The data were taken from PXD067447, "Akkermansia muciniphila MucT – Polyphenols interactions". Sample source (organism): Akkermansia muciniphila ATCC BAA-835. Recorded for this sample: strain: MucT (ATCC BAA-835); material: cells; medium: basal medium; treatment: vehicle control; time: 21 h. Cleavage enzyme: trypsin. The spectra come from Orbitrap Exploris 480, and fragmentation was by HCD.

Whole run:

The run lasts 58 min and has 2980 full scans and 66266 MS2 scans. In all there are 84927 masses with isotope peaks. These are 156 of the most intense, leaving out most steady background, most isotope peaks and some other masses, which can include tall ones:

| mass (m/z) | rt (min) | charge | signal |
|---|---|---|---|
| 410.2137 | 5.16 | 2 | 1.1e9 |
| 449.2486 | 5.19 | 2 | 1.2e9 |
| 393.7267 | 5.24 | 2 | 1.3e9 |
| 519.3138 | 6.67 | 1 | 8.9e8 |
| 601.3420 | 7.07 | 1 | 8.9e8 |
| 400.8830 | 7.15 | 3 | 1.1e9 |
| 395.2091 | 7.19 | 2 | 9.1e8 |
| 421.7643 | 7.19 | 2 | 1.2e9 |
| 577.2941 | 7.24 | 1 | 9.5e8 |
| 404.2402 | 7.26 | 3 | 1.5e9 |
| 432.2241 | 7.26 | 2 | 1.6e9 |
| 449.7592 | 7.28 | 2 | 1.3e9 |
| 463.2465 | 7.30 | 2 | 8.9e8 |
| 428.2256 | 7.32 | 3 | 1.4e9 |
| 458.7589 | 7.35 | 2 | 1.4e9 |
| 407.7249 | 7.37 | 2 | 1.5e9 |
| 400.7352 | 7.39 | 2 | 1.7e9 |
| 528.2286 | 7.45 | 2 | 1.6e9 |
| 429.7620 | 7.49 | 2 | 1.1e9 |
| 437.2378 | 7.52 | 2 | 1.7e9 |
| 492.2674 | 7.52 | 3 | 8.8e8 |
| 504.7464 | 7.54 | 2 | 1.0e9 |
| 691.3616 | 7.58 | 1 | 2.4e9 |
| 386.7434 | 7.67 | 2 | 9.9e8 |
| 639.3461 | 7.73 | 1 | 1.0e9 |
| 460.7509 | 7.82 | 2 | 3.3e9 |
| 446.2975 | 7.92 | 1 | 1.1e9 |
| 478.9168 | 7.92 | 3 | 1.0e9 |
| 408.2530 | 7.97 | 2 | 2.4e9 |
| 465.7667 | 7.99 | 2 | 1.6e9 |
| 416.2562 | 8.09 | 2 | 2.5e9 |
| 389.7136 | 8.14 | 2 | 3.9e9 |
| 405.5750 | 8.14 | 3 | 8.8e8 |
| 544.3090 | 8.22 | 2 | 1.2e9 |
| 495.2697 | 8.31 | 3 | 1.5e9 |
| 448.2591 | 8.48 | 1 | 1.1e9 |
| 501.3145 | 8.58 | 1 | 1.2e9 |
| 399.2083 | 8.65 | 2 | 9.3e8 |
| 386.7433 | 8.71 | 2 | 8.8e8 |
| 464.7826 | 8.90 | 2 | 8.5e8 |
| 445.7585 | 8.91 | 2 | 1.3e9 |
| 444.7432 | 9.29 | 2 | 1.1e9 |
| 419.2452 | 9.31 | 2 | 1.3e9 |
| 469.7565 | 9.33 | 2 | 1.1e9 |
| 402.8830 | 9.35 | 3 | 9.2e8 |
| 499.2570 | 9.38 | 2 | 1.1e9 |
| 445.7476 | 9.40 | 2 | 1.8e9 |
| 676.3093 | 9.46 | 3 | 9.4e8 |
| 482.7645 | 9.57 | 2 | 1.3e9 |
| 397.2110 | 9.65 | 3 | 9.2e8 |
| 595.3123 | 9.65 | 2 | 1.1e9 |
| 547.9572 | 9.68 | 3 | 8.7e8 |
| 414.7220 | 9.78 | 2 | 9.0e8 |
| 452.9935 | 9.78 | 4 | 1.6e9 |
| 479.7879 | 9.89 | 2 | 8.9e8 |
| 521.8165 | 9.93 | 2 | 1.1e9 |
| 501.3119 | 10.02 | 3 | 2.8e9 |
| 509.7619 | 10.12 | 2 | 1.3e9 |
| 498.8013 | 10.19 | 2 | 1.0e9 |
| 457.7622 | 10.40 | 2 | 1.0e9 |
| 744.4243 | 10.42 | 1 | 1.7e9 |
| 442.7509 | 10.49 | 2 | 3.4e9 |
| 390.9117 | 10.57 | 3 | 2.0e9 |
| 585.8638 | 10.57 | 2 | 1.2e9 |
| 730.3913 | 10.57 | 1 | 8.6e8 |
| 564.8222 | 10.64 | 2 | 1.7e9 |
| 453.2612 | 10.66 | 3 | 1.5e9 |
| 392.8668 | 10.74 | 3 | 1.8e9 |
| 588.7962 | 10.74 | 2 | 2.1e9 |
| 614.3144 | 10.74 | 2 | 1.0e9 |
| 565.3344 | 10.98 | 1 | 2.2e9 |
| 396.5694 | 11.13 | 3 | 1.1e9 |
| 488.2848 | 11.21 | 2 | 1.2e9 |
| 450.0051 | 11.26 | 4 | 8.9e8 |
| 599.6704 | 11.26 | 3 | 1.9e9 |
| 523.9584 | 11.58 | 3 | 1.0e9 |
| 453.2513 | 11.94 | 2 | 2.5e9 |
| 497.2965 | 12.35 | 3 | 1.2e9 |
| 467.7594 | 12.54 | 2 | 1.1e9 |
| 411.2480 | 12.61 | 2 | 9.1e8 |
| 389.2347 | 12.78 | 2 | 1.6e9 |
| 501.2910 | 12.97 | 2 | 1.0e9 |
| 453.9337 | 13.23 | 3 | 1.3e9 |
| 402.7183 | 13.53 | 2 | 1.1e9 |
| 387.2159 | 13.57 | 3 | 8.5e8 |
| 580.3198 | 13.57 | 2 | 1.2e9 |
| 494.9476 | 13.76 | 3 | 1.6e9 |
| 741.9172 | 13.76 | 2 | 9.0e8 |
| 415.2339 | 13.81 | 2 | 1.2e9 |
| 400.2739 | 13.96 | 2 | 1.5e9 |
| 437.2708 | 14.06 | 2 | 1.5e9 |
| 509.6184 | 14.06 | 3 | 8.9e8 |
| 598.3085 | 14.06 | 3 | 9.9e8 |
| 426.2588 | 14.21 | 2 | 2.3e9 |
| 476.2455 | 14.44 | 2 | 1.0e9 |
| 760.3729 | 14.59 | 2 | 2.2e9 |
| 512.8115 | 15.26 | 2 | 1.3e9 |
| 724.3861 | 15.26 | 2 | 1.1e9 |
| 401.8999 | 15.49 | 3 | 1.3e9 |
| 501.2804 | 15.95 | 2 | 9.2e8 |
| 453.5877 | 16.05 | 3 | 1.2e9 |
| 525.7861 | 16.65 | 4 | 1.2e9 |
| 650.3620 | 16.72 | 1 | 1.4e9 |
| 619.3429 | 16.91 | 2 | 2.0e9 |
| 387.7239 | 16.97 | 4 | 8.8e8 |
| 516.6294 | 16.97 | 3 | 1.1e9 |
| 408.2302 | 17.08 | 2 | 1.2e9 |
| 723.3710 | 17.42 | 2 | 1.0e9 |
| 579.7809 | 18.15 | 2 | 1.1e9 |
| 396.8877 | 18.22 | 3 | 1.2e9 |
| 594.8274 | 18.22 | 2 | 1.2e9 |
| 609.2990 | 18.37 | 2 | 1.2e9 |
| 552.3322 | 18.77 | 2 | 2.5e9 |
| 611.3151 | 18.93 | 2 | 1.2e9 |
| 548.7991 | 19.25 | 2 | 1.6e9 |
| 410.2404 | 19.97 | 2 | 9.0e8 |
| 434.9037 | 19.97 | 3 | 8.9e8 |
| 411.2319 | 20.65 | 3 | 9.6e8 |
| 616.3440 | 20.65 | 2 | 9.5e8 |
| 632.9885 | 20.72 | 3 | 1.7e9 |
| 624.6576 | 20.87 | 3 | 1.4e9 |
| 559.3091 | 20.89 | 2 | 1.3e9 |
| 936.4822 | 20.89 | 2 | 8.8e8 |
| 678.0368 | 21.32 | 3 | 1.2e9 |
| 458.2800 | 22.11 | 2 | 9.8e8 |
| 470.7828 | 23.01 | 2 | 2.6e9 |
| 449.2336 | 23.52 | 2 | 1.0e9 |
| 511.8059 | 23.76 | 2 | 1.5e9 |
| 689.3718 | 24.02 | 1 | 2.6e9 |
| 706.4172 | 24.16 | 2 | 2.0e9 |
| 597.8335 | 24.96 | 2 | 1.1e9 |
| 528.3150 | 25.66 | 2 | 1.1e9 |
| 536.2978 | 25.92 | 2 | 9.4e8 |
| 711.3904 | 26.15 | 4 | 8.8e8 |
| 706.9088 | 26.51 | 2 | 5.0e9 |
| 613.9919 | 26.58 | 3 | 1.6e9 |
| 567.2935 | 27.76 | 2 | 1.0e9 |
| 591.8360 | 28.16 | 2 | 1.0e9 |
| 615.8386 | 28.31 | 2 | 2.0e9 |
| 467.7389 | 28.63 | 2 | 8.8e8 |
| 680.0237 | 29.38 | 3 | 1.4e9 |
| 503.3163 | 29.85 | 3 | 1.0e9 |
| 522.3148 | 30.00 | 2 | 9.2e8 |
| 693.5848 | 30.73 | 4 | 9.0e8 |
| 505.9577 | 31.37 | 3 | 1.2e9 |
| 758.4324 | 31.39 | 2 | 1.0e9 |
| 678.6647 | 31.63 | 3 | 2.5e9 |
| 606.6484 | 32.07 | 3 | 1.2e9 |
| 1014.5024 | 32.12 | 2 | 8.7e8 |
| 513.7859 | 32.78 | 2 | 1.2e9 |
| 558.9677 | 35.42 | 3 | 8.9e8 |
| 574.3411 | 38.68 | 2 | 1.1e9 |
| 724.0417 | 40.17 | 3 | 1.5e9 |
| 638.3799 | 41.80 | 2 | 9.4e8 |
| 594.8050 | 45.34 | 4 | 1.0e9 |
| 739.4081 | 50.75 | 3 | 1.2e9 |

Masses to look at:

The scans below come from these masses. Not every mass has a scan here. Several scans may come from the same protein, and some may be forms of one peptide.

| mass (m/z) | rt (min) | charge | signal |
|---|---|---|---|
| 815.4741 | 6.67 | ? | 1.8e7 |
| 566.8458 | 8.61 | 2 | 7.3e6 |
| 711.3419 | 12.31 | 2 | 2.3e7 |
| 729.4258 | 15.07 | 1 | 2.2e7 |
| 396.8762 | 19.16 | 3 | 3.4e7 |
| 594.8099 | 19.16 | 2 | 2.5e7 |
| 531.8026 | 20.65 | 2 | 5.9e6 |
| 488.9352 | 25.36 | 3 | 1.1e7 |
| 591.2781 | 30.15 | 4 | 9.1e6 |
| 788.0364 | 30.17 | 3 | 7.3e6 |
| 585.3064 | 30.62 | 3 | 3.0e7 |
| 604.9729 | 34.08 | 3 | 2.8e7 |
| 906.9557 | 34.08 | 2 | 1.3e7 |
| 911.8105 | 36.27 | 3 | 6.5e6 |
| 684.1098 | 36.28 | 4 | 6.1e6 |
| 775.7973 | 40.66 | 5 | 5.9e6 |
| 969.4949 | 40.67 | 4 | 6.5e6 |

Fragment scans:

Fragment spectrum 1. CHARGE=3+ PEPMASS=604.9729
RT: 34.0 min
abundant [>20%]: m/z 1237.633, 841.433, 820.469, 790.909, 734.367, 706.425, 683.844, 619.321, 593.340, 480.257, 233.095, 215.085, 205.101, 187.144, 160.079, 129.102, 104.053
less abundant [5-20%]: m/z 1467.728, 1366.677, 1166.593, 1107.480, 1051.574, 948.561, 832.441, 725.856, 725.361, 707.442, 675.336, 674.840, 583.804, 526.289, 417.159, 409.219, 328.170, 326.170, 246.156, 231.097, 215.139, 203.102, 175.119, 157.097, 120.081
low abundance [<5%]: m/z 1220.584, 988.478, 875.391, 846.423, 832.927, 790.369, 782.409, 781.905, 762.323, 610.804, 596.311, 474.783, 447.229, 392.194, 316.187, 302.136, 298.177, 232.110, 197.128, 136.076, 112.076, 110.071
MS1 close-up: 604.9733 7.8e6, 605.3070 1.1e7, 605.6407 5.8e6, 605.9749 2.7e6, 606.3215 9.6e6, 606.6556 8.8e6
Hits:
  MTITEADCKNLIAYAR, 99%
Assigned peaks: {"imm M": 104.053, "imm Y": 136.076, "y1": 175.119, "int(TI-CO)": 187.144, "int(TI-H2O)": 197.128, "int(TE-CO)": 203.102, "a2": 205.101, "b2-H2O": 215.085, "int(TI)": 215.139, "int(TE)": 231.097, "int(CK)": 232.110, "b2": 233.095, "y2": 246.156, "int(TIT-H2O)": 298.177, "int(TEA)": 302.136, "int(TIT)": 316.187, "b3-H2O": 328.170, "y3-NH3": 392.194, "y3": 409.219, "int(TEAD)": 417.159, "b4": 447.229, "y8++": 474.783, "y4": 480.257, "y9++": 526.289, "y10++": 583.804, "y5": 593.340, "y11-NH3++": 610.804, "y11++": 619.321, "y12-H2O++": 674.840, "y12-NH3++": 675.336, "y12++": 683.844, "y6": 706.425, "y13-H2O++": 725.361, "y13-NH3++": 725.856, "y13++": 734.367, "y14-H2O++": 781.905, "y14-H2O++ iso1": 782.409, "y14++": 790.909, "y7": 820.469, "y15-NH3++": 832.927, "y15++": 841.433, "y8": 948.561, "y9": 1051.574, "b10": 1107.480, "y10": 1166.593, "y11": 1237.633, "y12": 1366.677, "y13": 1467.728}

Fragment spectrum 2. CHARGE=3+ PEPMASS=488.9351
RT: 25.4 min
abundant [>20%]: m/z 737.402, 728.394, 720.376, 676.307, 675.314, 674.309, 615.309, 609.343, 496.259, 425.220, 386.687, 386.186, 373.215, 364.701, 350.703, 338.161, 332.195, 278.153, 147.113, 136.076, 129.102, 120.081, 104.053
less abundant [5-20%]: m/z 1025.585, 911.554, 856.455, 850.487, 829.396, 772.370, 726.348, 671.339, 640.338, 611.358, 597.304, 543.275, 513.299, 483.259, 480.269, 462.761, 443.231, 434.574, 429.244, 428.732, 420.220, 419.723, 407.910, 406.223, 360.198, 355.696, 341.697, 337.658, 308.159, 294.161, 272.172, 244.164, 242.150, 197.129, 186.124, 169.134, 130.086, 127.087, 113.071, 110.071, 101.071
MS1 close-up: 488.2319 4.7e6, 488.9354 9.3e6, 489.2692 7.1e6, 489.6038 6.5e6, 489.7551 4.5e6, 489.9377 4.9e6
Hits:
  GKKDGELQLAFMK, 99%
Assigned peaks: {"imm Q": 101.071, "imm M": 104.053, "imm F": 120.081, "y1-H2O": 129.102, "y1-NH3": 130.086, "y1": 147.113, "b2": 186.124, "int(LQ)": 242.150, "y2": 278.153, "b6++": 308.159, "int(LAF)": 332.195, "b7-H2O++": 355.696, "b7++": 364.701, "b8-H2O++": 419.723, "b8-NH3++": 420.220, "y3": 425.220, "b8++": 428.732, "b4": 429.244, "p-NH3+++": 483.259, "y4": 496.259, "b6-H2O": 597.304, "y5": 609.343, "b6": 615.309, "y11++": 640.338, "y6-NH3": 720.376, "b7": 728.394, "y6": 737.402, "y7": 850.487, "b8": 856.455}

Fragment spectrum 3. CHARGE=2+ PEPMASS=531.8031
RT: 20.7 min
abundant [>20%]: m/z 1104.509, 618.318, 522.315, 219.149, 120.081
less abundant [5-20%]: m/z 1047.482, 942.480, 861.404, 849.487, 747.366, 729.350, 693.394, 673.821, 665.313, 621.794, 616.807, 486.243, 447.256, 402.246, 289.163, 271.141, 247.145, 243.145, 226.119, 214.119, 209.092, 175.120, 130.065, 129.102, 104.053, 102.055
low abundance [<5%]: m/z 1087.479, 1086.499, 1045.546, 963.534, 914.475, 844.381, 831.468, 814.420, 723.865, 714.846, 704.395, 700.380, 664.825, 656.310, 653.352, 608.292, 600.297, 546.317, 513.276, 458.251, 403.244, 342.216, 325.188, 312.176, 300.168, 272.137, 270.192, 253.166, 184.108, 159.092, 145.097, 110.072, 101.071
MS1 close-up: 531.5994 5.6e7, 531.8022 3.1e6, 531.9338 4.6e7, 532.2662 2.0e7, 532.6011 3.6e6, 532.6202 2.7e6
Hits:
  VNGVFVGGVSK, 99%
Assigned peaks: {"imm F": 120.081, "y1-H2O": 129.102, "b2": 214.119, "a3": 243.145, "b3": 271.141, "y5": 447.256, "y6": 546.317, "y7": 693.394, "y9-H2O": 831.468, "y9": 849.487, "y10": 963.534}
Probably mixed in: FVNKGWNESELNR (3+), giving y1 175.120, b2 247.145, y2 289.163, y3 402.246, y5 618.318, y6 747.366, y7 861.404, y8 1047.482, y9 1104.509

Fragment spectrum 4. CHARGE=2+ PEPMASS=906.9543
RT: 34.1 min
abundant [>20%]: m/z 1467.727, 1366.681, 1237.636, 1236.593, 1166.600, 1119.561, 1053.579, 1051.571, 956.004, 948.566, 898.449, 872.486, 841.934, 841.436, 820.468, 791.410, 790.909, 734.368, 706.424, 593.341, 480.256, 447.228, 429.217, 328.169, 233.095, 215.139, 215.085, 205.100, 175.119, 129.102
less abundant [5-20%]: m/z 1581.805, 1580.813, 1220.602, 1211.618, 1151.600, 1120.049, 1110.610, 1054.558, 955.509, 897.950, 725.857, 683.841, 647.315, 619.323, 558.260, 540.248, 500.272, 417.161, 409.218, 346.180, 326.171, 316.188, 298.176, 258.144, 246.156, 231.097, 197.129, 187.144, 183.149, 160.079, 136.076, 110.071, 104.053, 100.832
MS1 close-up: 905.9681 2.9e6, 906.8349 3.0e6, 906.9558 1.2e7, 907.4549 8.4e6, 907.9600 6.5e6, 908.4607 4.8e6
The same neutral mass as scan 1, in a different charge state and at about the same time. The peaks in common include that scan's y11, y11++, y12, y12++, y13, y13++, y14++ and y15++.
Hits:
  MTITEADCKNLIAYAR, 99%
Assigned peaks: {"imm M": 104.053, "imm Y": 136.076, "y1": 175.119, "int(TI-CO)": 187.144, "int(TI-H2O)": 197.129, "a2": 205.100, "b2-H2O": 215.085, "int(TI)": 215.139, "int(TE)": 231.097, "b2": 233.095, "y2": 246.156, "int(TIT-H2O)": 298.176, "int(TIT)": 316.188, "b3-H2O": 328.169, "b3": 346.180, "y3": 409.218, "int(TEAD)": 417.161, "b4-H2O": 429.217, "b4": 447.228, "y4": 480.256, "b5-H2O": 558.260, "y5": 593.341, "y11++": 619.323, "y12++": 683.841, "y6": 706.424, "y13-NH3++": 725.857, "y13++": 734.368, "y14++": 790.909, "y14++ iso1": 791.410, "y7": 820.468, "y15++": 841.436, "y15++ iso1": 841.934, "p-H2O++": 897.950, "p-NH3++": 898.449, "y8": 948.566, "y9": 1051.571, "y10": 1166.600, "y11-NH3": 1220.602, "y11": 1237.636, "y12": 1366.681, "y13": 1467.727, "y14": 1580.813, "y14 iso1": 1581.805}

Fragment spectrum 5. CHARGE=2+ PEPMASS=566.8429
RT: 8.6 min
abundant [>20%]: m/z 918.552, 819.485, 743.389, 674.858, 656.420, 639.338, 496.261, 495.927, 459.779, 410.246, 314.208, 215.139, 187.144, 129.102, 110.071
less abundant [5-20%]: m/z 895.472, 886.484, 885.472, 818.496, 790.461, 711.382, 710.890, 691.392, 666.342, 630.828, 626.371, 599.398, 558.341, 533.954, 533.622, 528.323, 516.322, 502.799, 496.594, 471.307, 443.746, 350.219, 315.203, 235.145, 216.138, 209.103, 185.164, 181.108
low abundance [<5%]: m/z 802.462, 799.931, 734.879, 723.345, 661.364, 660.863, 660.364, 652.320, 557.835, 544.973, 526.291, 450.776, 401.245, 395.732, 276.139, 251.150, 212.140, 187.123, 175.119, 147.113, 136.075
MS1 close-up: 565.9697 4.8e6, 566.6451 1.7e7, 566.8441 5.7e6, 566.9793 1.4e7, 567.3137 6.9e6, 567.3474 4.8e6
Hits:
  TLVYGKRPAK, 90%
Assigned peaks: {"y1-H2O": 129.102, "imm Y": 136.075, "y1": 147.113, "a2": 187.144, "b2": 215.139, "b3": 314.208, "y3": 315.203, "y7++": 410.246, "y8++": 459.779, "y4": 471.307, "y9++": 516.322, "y5": 599.398, "y6": 656.420, "y7-NH3": 802.462, "b7": 818.496, "y7": 819.485, "y8": 918.552}

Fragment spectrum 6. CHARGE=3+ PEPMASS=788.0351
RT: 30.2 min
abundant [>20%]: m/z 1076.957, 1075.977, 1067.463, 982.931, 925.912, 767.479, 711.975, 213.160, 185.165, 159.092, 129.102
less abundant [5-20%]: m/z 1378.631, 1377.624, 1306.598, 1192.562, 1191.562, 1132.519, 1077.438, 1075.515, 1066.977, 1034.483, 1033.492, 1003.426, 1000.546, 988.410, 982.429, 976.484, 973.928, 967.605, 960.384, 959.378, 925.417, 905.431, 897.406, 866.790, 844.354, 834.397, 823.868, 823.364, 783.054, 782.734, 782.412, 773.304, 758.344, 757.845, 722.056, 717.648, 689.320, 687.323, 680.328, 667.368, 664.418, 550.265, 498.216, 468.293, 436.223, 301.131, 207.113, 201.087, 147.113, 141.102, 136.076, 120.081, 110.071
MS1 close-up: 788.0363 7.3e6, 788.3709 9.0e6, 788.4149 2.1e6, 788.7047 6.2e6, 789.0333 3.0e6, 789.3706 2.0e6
Hits:
  VIWNGFMHADGTGAAFHNGTMK, 99%
Assigned peaks: {"imm H": 110.071, "imm F": 120.081, "y1-H2O": 129.102, "y1": 147.113, "imm W": 159.092, "a2": 185.165, "b2": 213.160, "y4": 436.223, "y5": 550.265, "y6": 687.323, "y14++": 689.320, "y15++": 757.845, "y15++ iso1": 758.344, "y16++": 823.364, "y16++ iso1": 823.868, "y7": 834.397, "y8": 905.431, "y18++": 925.417, "y19-NH3++": 973.928, "y19++": 982.429, "y10": 1033.492, "y12": 1191.562, "y12 iso1": 1192.562, "y13": 1306.598, "y14": 1377.624, "y14 iso1": 1378.631}

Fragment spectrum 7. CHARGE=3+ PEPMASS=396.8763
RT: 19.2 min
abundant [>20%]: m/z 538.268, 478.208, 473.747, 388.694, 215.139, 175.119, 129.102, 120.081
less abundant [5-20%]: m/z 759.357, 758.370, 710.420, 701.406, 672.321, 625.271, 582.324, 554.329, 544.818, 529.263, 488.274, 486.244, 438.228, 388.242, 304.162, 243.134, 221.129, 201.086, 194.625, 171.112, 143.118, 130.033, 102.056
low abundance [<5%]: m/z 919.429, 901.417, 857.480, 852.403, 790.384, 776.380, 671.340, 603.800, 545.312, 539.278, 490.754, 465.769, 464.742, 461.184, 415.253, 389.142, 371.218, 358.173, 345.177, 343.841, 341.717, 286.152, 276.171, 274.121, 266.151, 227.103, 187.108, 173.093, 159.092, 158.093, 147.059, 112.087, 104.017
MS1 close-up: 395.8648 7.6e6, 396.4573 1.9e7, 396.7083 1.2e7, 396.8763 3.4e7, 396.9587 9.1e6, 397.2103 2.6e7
Hits:
  IEAVSWDGRR, 99%
Assigned peaks: {"imm E": 102.056, "imm R-NH3": 112.087, "int(AV-CO)": 143.118, "y1-NH3": 158.093, "imm W": 159.092, "int(AV)": 171.112, "int(EA-CO)": 173.093, "y1": 175.119, "int(VS)": 187.108, "y3++": 194.625, "int(EA)": 201.086, "a2": 215.139, "b2": 243.134, "int(SW)": 274.121, "y5++": 345.177, "y3-NH3": 371.218, "y3": 388.242, "y6++": 388.694, "y7++": 438.228, "y8-H2O++": 464.742, "y8++": 473.747, "y4-NH3": 486.244, "y9-H2O++": 529.263, "y9++": 538.268, "y5-H2O": 671.340, "y5-NH3": 672.321, "y6-H2O": 758.370, "y6-NH3": 759.357, "y6": 776.380}

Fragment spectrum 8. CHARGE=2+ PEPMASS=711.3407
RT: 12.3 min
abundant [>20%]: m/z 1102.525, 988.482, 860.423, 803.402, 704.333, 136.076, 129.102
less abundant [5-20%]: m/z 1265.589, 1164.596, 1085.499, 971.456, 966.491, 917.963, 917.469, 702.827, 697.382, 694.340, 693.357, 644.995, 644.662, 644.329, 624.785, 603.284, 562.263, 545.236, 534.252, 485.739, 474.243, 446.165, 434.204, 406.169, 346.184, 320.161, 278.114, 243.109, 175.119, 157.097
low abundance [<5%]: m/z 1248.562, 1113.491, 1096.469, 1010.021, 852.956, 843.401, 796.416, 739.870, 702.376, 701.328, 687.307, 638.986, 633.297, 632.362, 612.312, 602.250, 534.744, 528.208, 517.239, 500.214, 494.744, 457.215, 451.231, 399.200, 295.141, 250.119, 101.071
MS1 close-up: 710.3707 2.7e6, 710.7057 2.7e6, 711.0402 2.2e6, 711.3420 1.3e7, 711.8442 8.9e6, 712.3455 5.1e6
Hits:
  GVYNQGVTEQGNR, 99%
Assigned peaks: {"imm Q": 101.071, "a2": 129.102, "imm Y": 136.076, "b2": 157.097, "y1": 175.119, "int(NQ)": 243.109, "int(YN-CO)": 250.119, "int(YN)": 278.114, "b3": 320.161, "y3": 346.184, "int(NQGV)": 399.200, "int(YNQ)": 406.169, "b4": 434.204, "y4-NH3": 457.215, "y4": 474.243, "y9-H2O++": 485.739, "y9++": 494.744, "b5-NH3": 545.236, "b5": 562.263, "y5": 603.284, "y11-NH3++": 624.785, "y11++": 633.297, "y6-NH3": 687.307, "b7-NH3": 701.328, "p-NH3++": 702.827, "y6": 704.333, "y7": 803.402, "y8-NH3": 843.401, "y8": 860.423, "y9-NH3": 971.456, "y9": 988.482, "y10-NH3": 1085.499, "y10": 1102.525, "y11-NH3": 1248.562, "y11": 1265.589}

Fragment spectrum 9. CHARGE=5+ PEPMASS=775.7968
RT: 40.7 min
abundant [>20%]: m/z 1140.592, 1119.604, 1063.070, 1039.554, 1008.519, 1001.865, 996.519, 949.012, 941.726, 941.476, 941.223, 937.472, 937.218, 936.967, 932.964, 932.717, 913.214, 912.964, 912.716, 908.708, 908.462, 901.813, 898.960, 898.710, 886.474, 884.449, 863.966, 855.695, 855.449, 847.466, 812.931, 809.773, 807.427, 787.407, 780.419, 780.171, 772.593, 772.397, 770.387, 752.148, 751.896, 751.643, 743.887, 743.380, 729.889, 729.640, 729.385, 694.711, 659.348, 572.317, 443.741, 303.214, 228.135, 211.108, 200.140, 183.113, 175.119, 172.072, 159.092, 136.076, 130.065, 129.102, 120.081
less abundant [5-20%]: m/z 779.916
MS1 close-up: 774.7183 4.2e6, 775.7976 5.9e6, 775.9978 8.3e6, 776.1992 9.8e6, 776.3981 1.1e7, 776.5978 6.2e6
Hits:
  INGGDGNMIGGRFNAYLNNGILKGENWLVQSGPDKR, 90%
Assigned peaks: {"imm F": 120.081, "imm Y": 136.076, "imm W": 159.092, "int(NG)": 172.072, "y1": 175.119, "a2": 200.140, "b2-NH3": 211.108, "b2": 228.135, "y2": 303.214, "y8++": 443.741, "y5": 572.317, "y6": 659.348, "y13++": 743.380, "y13++ iso1": 743.887, "y7-NH3": 770.387, "p-NH3^5": 772.397, "p-NH3^5 iso1": 772.593, "y7": 787.407, "y14++": 807.427, "y15-NH3++": 855.449, "y15++": 863.966, "y8": 886.474, "y17++": 949.012, "y27+++": 1001.865, "y28+++": 1039.554, "y19++": 1063.070, "y20++": 1119.604}

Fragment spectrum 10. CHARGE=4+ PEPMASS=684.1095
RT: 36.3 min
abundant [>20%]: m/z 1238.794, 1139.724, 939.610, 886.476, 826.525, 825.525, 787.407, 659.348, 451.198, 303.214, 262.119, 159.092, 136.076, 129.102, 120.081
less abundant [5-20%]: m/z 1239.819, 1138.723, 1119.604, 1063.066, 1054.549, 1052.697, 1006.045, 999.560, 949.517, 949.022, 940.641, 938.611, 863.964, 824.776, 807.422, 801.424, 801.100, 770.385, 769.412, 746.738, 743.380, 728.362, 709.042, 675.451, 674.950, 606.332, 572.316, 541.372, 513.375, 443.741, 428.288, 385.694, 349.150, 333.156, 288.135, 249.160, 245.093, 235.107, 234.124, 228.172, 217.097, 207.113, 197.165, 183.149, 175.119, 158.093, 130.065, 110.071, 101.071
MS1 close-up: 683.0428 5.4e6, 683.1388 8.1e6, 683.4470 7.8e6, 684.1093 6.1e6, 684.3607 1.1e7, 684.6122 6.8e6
Against scan 9, this peptide measures about 1141.54 Da lighter. Shared peaks include scan 9's y8, y8++, y13++, y14++, y15++, y17++, y19++ and y20++.
Hits:
  FNAYLNNGILKGENWLVQSGPDKR, 99%
Assigned peaks: {"imm Q": 101.071, "imm F": 120.081, "imm Y": 136.076, "y1-NH3": 158.093, "imm W": 159.092, "y1": 175.119, "int(AY-CO)": 207.113, "a2": 234.124, "int(AY)": 235.107, "b2-NH3": 245.093, "b2": 262.119, "y2": 303.214, "b3": 333.156, "int(NAY)": 349.150, "y7-NH3++": 385.694, "y8++": 443.741, "y5": 572.316, "y6": 659.348, "y19+++": 709.042, "y13++": 743.380, "y20+++": 746.738, "y7-NH3": 770.385, "y7": 787.407, "y21+++": 801.100, "y14++": 807.422, "y22+++": 824.776, "y15++": 863.964, "y8": 886.476, "y17++": 949.022, "y17++ iso1": 949.517, "y9": 999.560, "y18++": 1006.045, "y19-NH3++": 1054.549, "y19++": 1063.066, "y20++": 1119.604}
Probably mixed in: KVSILPLEVIVR (2+), giving b2 228.172, b4 428.288, b5 541.372, y7 825.525, y8 938.611, y10 1138.723

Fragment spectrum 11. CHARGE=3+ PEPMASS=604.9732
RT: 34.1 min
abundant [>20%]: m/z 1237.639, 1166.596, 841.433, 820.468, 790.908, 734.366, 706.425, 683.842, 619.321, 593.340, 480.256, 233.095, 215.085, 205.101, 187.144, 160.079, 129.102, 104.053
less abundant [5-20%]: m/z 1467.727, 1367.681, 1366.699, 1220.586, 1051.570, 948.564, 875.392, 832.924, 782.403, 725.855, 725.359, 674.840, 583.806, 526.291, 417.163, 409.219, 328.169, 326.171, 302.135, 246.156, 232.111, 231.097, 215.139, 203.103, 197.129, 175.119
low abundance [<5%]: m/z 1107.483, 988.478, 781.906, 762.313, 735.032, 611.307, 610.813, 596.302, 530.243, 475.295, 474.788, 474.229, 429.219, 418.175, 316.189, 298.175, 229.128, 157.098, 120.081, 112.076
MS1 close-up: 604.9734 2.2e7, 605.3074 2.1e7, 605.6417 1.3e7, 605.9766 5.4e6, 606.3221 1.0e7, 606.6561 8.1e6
The same precursor as scan 1 and at about the same time. Recurring here: that scan's y10++, y11, y11++, y12++, y13, y13++, y14++ and y15++.
Hits:
  MTITEADCKNLIAYAR, 99%
Assigned peaks: {"imm M": 104.053, "y1": 175.119, "int(TI-CO)": 187.144, "int(TI-H2O)": 197.129, "int(TE-CO)": 203.103, "a2": 205.101, "b2-H2O": 215.085, "int(TI)": 215.139, "y2-NH3": 229.128, "int(TE)": 231.097, "int(CK)": 232.111, "b2": 233.095, "y2": 246.156, "int(TIT-H2O)": 298.175, "int(TEA)": 302.135, "int(TIT)": 316.189, "b3-H2O": 328.169, "y3": 409.219, "int(TEAD)": 417.163, "int(ADCK)": 418.175, "b4-H2O": 429.219, "y8++": 474.788, "y4": 480.256, "y9++": 526.291, "y10++": 583.806, "y5": 593.340, "y11-NH3++": 610.813, "y11++": 619.321, "y12-H2O++": 674.840, "y12++": 683.842, "y6": 706.425, "y13-H2O++": 725.359, "y13-NH3++": 725.855, "y13++": 734.366, "y14-H2O++": 781.906, "y14-NH3++": 782.403, "y14++": 790.908, "y7": 820.468, "y15-NH3++": 832.924, "y15++": 841.433, "y8": 948.564, "y9": 1051.570, "b10": 1107.483, "y10": 1166.596, "y11": 1237.639, "y13": 1467.727}

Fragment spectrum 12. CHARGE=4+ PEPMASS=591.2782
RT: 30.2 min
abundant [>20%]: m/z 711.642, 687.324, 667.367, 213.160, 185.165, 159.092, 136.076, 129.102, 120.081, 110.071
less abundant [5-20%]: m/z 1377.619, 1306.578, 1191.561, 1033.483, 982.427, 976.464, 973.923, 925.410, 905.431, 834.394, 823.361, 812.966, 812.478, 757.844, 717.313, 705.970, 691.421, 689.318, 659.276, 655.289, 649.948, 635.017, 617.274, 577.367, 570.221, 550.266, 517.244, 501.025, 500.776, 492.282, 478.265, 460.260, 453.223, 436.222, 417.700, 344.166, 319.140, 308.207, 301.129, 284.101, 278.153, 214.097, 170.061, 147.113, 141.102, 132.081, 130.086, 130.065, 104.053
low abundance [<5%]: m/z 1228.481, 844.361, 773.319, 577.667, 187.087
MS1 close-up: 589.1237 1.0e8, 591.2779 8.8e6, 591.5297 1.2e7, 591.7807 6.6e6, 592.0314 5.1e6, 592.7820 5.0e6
The same neutral mass as scan 6, at another charge and at about the same time. The peaks in common include scan 6's y12, y13, y14, y14++, y15++, y16++, y18++ and y19++.
Hits:
  VIWNGFMHADGTGAAFHNGTMK, 99%
Assigned peaks: {"imm M": 104.053, "imm H": 110.071, "imm F": 120.081, "y1-H2O": 129.102, "y1-NH3": 130.086, "y1": 147.113, "imm W": 159.092, "a2": 185.165, "b2": 213.160, "y2": 278.153, "int(WN)": 301.129, "int(NGF)": 319.140, "y6++": 344.166, "y7++": 417.700, "y4": 436.222, "y8++": 453.223, "y10++": 517.244, "y5": 550.266, "y18+++": 617.274, "y19+++": 655.289, "y6": 687.324, "y14++": 689.318, "y20+++": 717.313, "y15++": 757.844, "y16++": 823.361, "y7": 834.394, "y8": 905.431, "y18++": 925.410, "y19-NH3++": 973.923, "y9": 976.464, "y19++": 982.427, "y10": 1033.483, "y12": 1191.561, "y13": 1306.578, "y14": 1377.619}

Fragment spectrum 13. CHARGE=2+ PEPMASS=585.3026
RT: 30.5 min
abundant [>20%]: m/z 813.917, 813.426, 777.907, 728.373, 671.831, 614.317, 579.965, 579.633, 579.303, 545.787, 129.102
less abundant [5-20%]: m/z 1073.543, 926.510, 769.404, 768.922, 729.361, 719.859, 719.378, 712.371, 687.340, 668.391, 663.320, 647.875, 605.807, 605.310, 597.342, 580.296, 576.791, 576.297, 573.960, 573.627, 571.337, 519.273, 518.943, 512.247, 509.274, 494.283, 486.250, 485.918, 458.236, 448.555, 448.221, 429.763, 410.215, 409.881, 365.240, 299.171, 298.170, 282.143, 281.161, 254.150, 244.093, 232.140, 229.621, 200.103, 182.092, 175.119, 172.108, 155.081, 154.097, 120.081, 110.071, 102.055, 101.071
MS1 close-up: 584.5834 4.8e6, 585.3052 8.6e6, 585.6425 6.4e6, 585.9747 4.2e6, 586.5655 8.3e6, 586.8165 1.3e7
Hits:
  QDLTDFFRK, 90%
Assigned peaks: {"a1": 101.071, "imm F": 120.081, "y1-H2O": 129.102, "b2": 244.093, "b8++": 512.247, "p-H2O++": 576.297, "p-NH3++": 576.791, "y4": 597.342, "y5": 712.371, "y6": 813.426, "y7": 926.510}

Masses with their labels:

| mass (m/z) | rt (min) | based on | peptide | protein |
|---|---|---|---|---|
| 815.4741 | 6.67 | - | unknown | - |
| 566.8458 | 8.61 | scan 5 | TLVYGKRPAK | Putative lipoprotein (B2UP41) |
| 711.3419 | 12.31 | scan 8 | GVYNQGVTEQGNR | Putative lipoprotein (B2UP41) |
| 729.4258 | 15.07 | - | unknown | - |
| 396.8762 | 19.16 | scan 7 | IEAVSWDGRR | Putative lipoprotein (B2UP41) |
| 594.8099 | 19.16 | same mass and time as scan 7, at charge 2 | IEAVSWDGRR | Putative lipoprotein (B2UP41) |
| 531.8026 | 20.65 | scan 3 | VNGVFVGGVSK | Putative lipoprotein (B2UP41) |
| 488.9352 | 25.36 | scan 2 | GKKDGELQLAFMK | Putative lipoprotein (B2UP41) |
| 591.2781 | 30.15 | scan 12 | VIWNGFMHADGTGAAFHNGTMK | Putative lipoprotein (B2UP41) |
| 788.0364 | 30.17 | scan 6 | VIWNGFMHADGTGAAFHNGTMK | Putative lipoprotein (B2UP41) |
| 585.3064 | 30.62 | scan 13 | QDLTDFFRK | Putative lipoprotein (B2UP41) |
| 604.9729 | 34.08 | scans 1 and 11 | MTITEADCKNLIAYAR | Putative lipoprotein (B2UP41) |
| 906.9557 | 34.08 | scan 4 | MTITEADCKNLIAYAR | Putative lipoprotein (B2UP41) |
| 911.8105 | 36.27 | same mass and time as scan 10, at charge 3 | FNAYLNNGILKGENWLVQSGPDKR | Putative lipoprotein (B2UP41) |
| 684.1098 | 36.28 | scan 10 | FNAYLNNGILKGENWLVQSGPDKR | Putative lipoprotein (B2UP41) |
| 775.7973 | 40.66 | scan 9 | INGGDGNMIGGRFNAYLNNGILKGENWLVQSGPDKR | Putative lipoprotein (B2UP41) |
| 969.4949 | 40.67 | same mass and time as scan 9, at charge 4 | INGGDGNMIGGRFNAYLNNGILKGENWLVQSGPDKR | Putative lipoprotein (B2UP41) |

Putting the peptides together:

- Scans 1, 2, 3, 4, 5, 6, 7, 8, 9, 10, 11, 12 and 13: 10 peptides of Putative lipoprotein (Amuc_2001, B2UP41). These scans cover residues 254-264, 339-360, 422-457, 508-520, 528-536, 555-570, 599-611 and 660-679 of its 679 residues.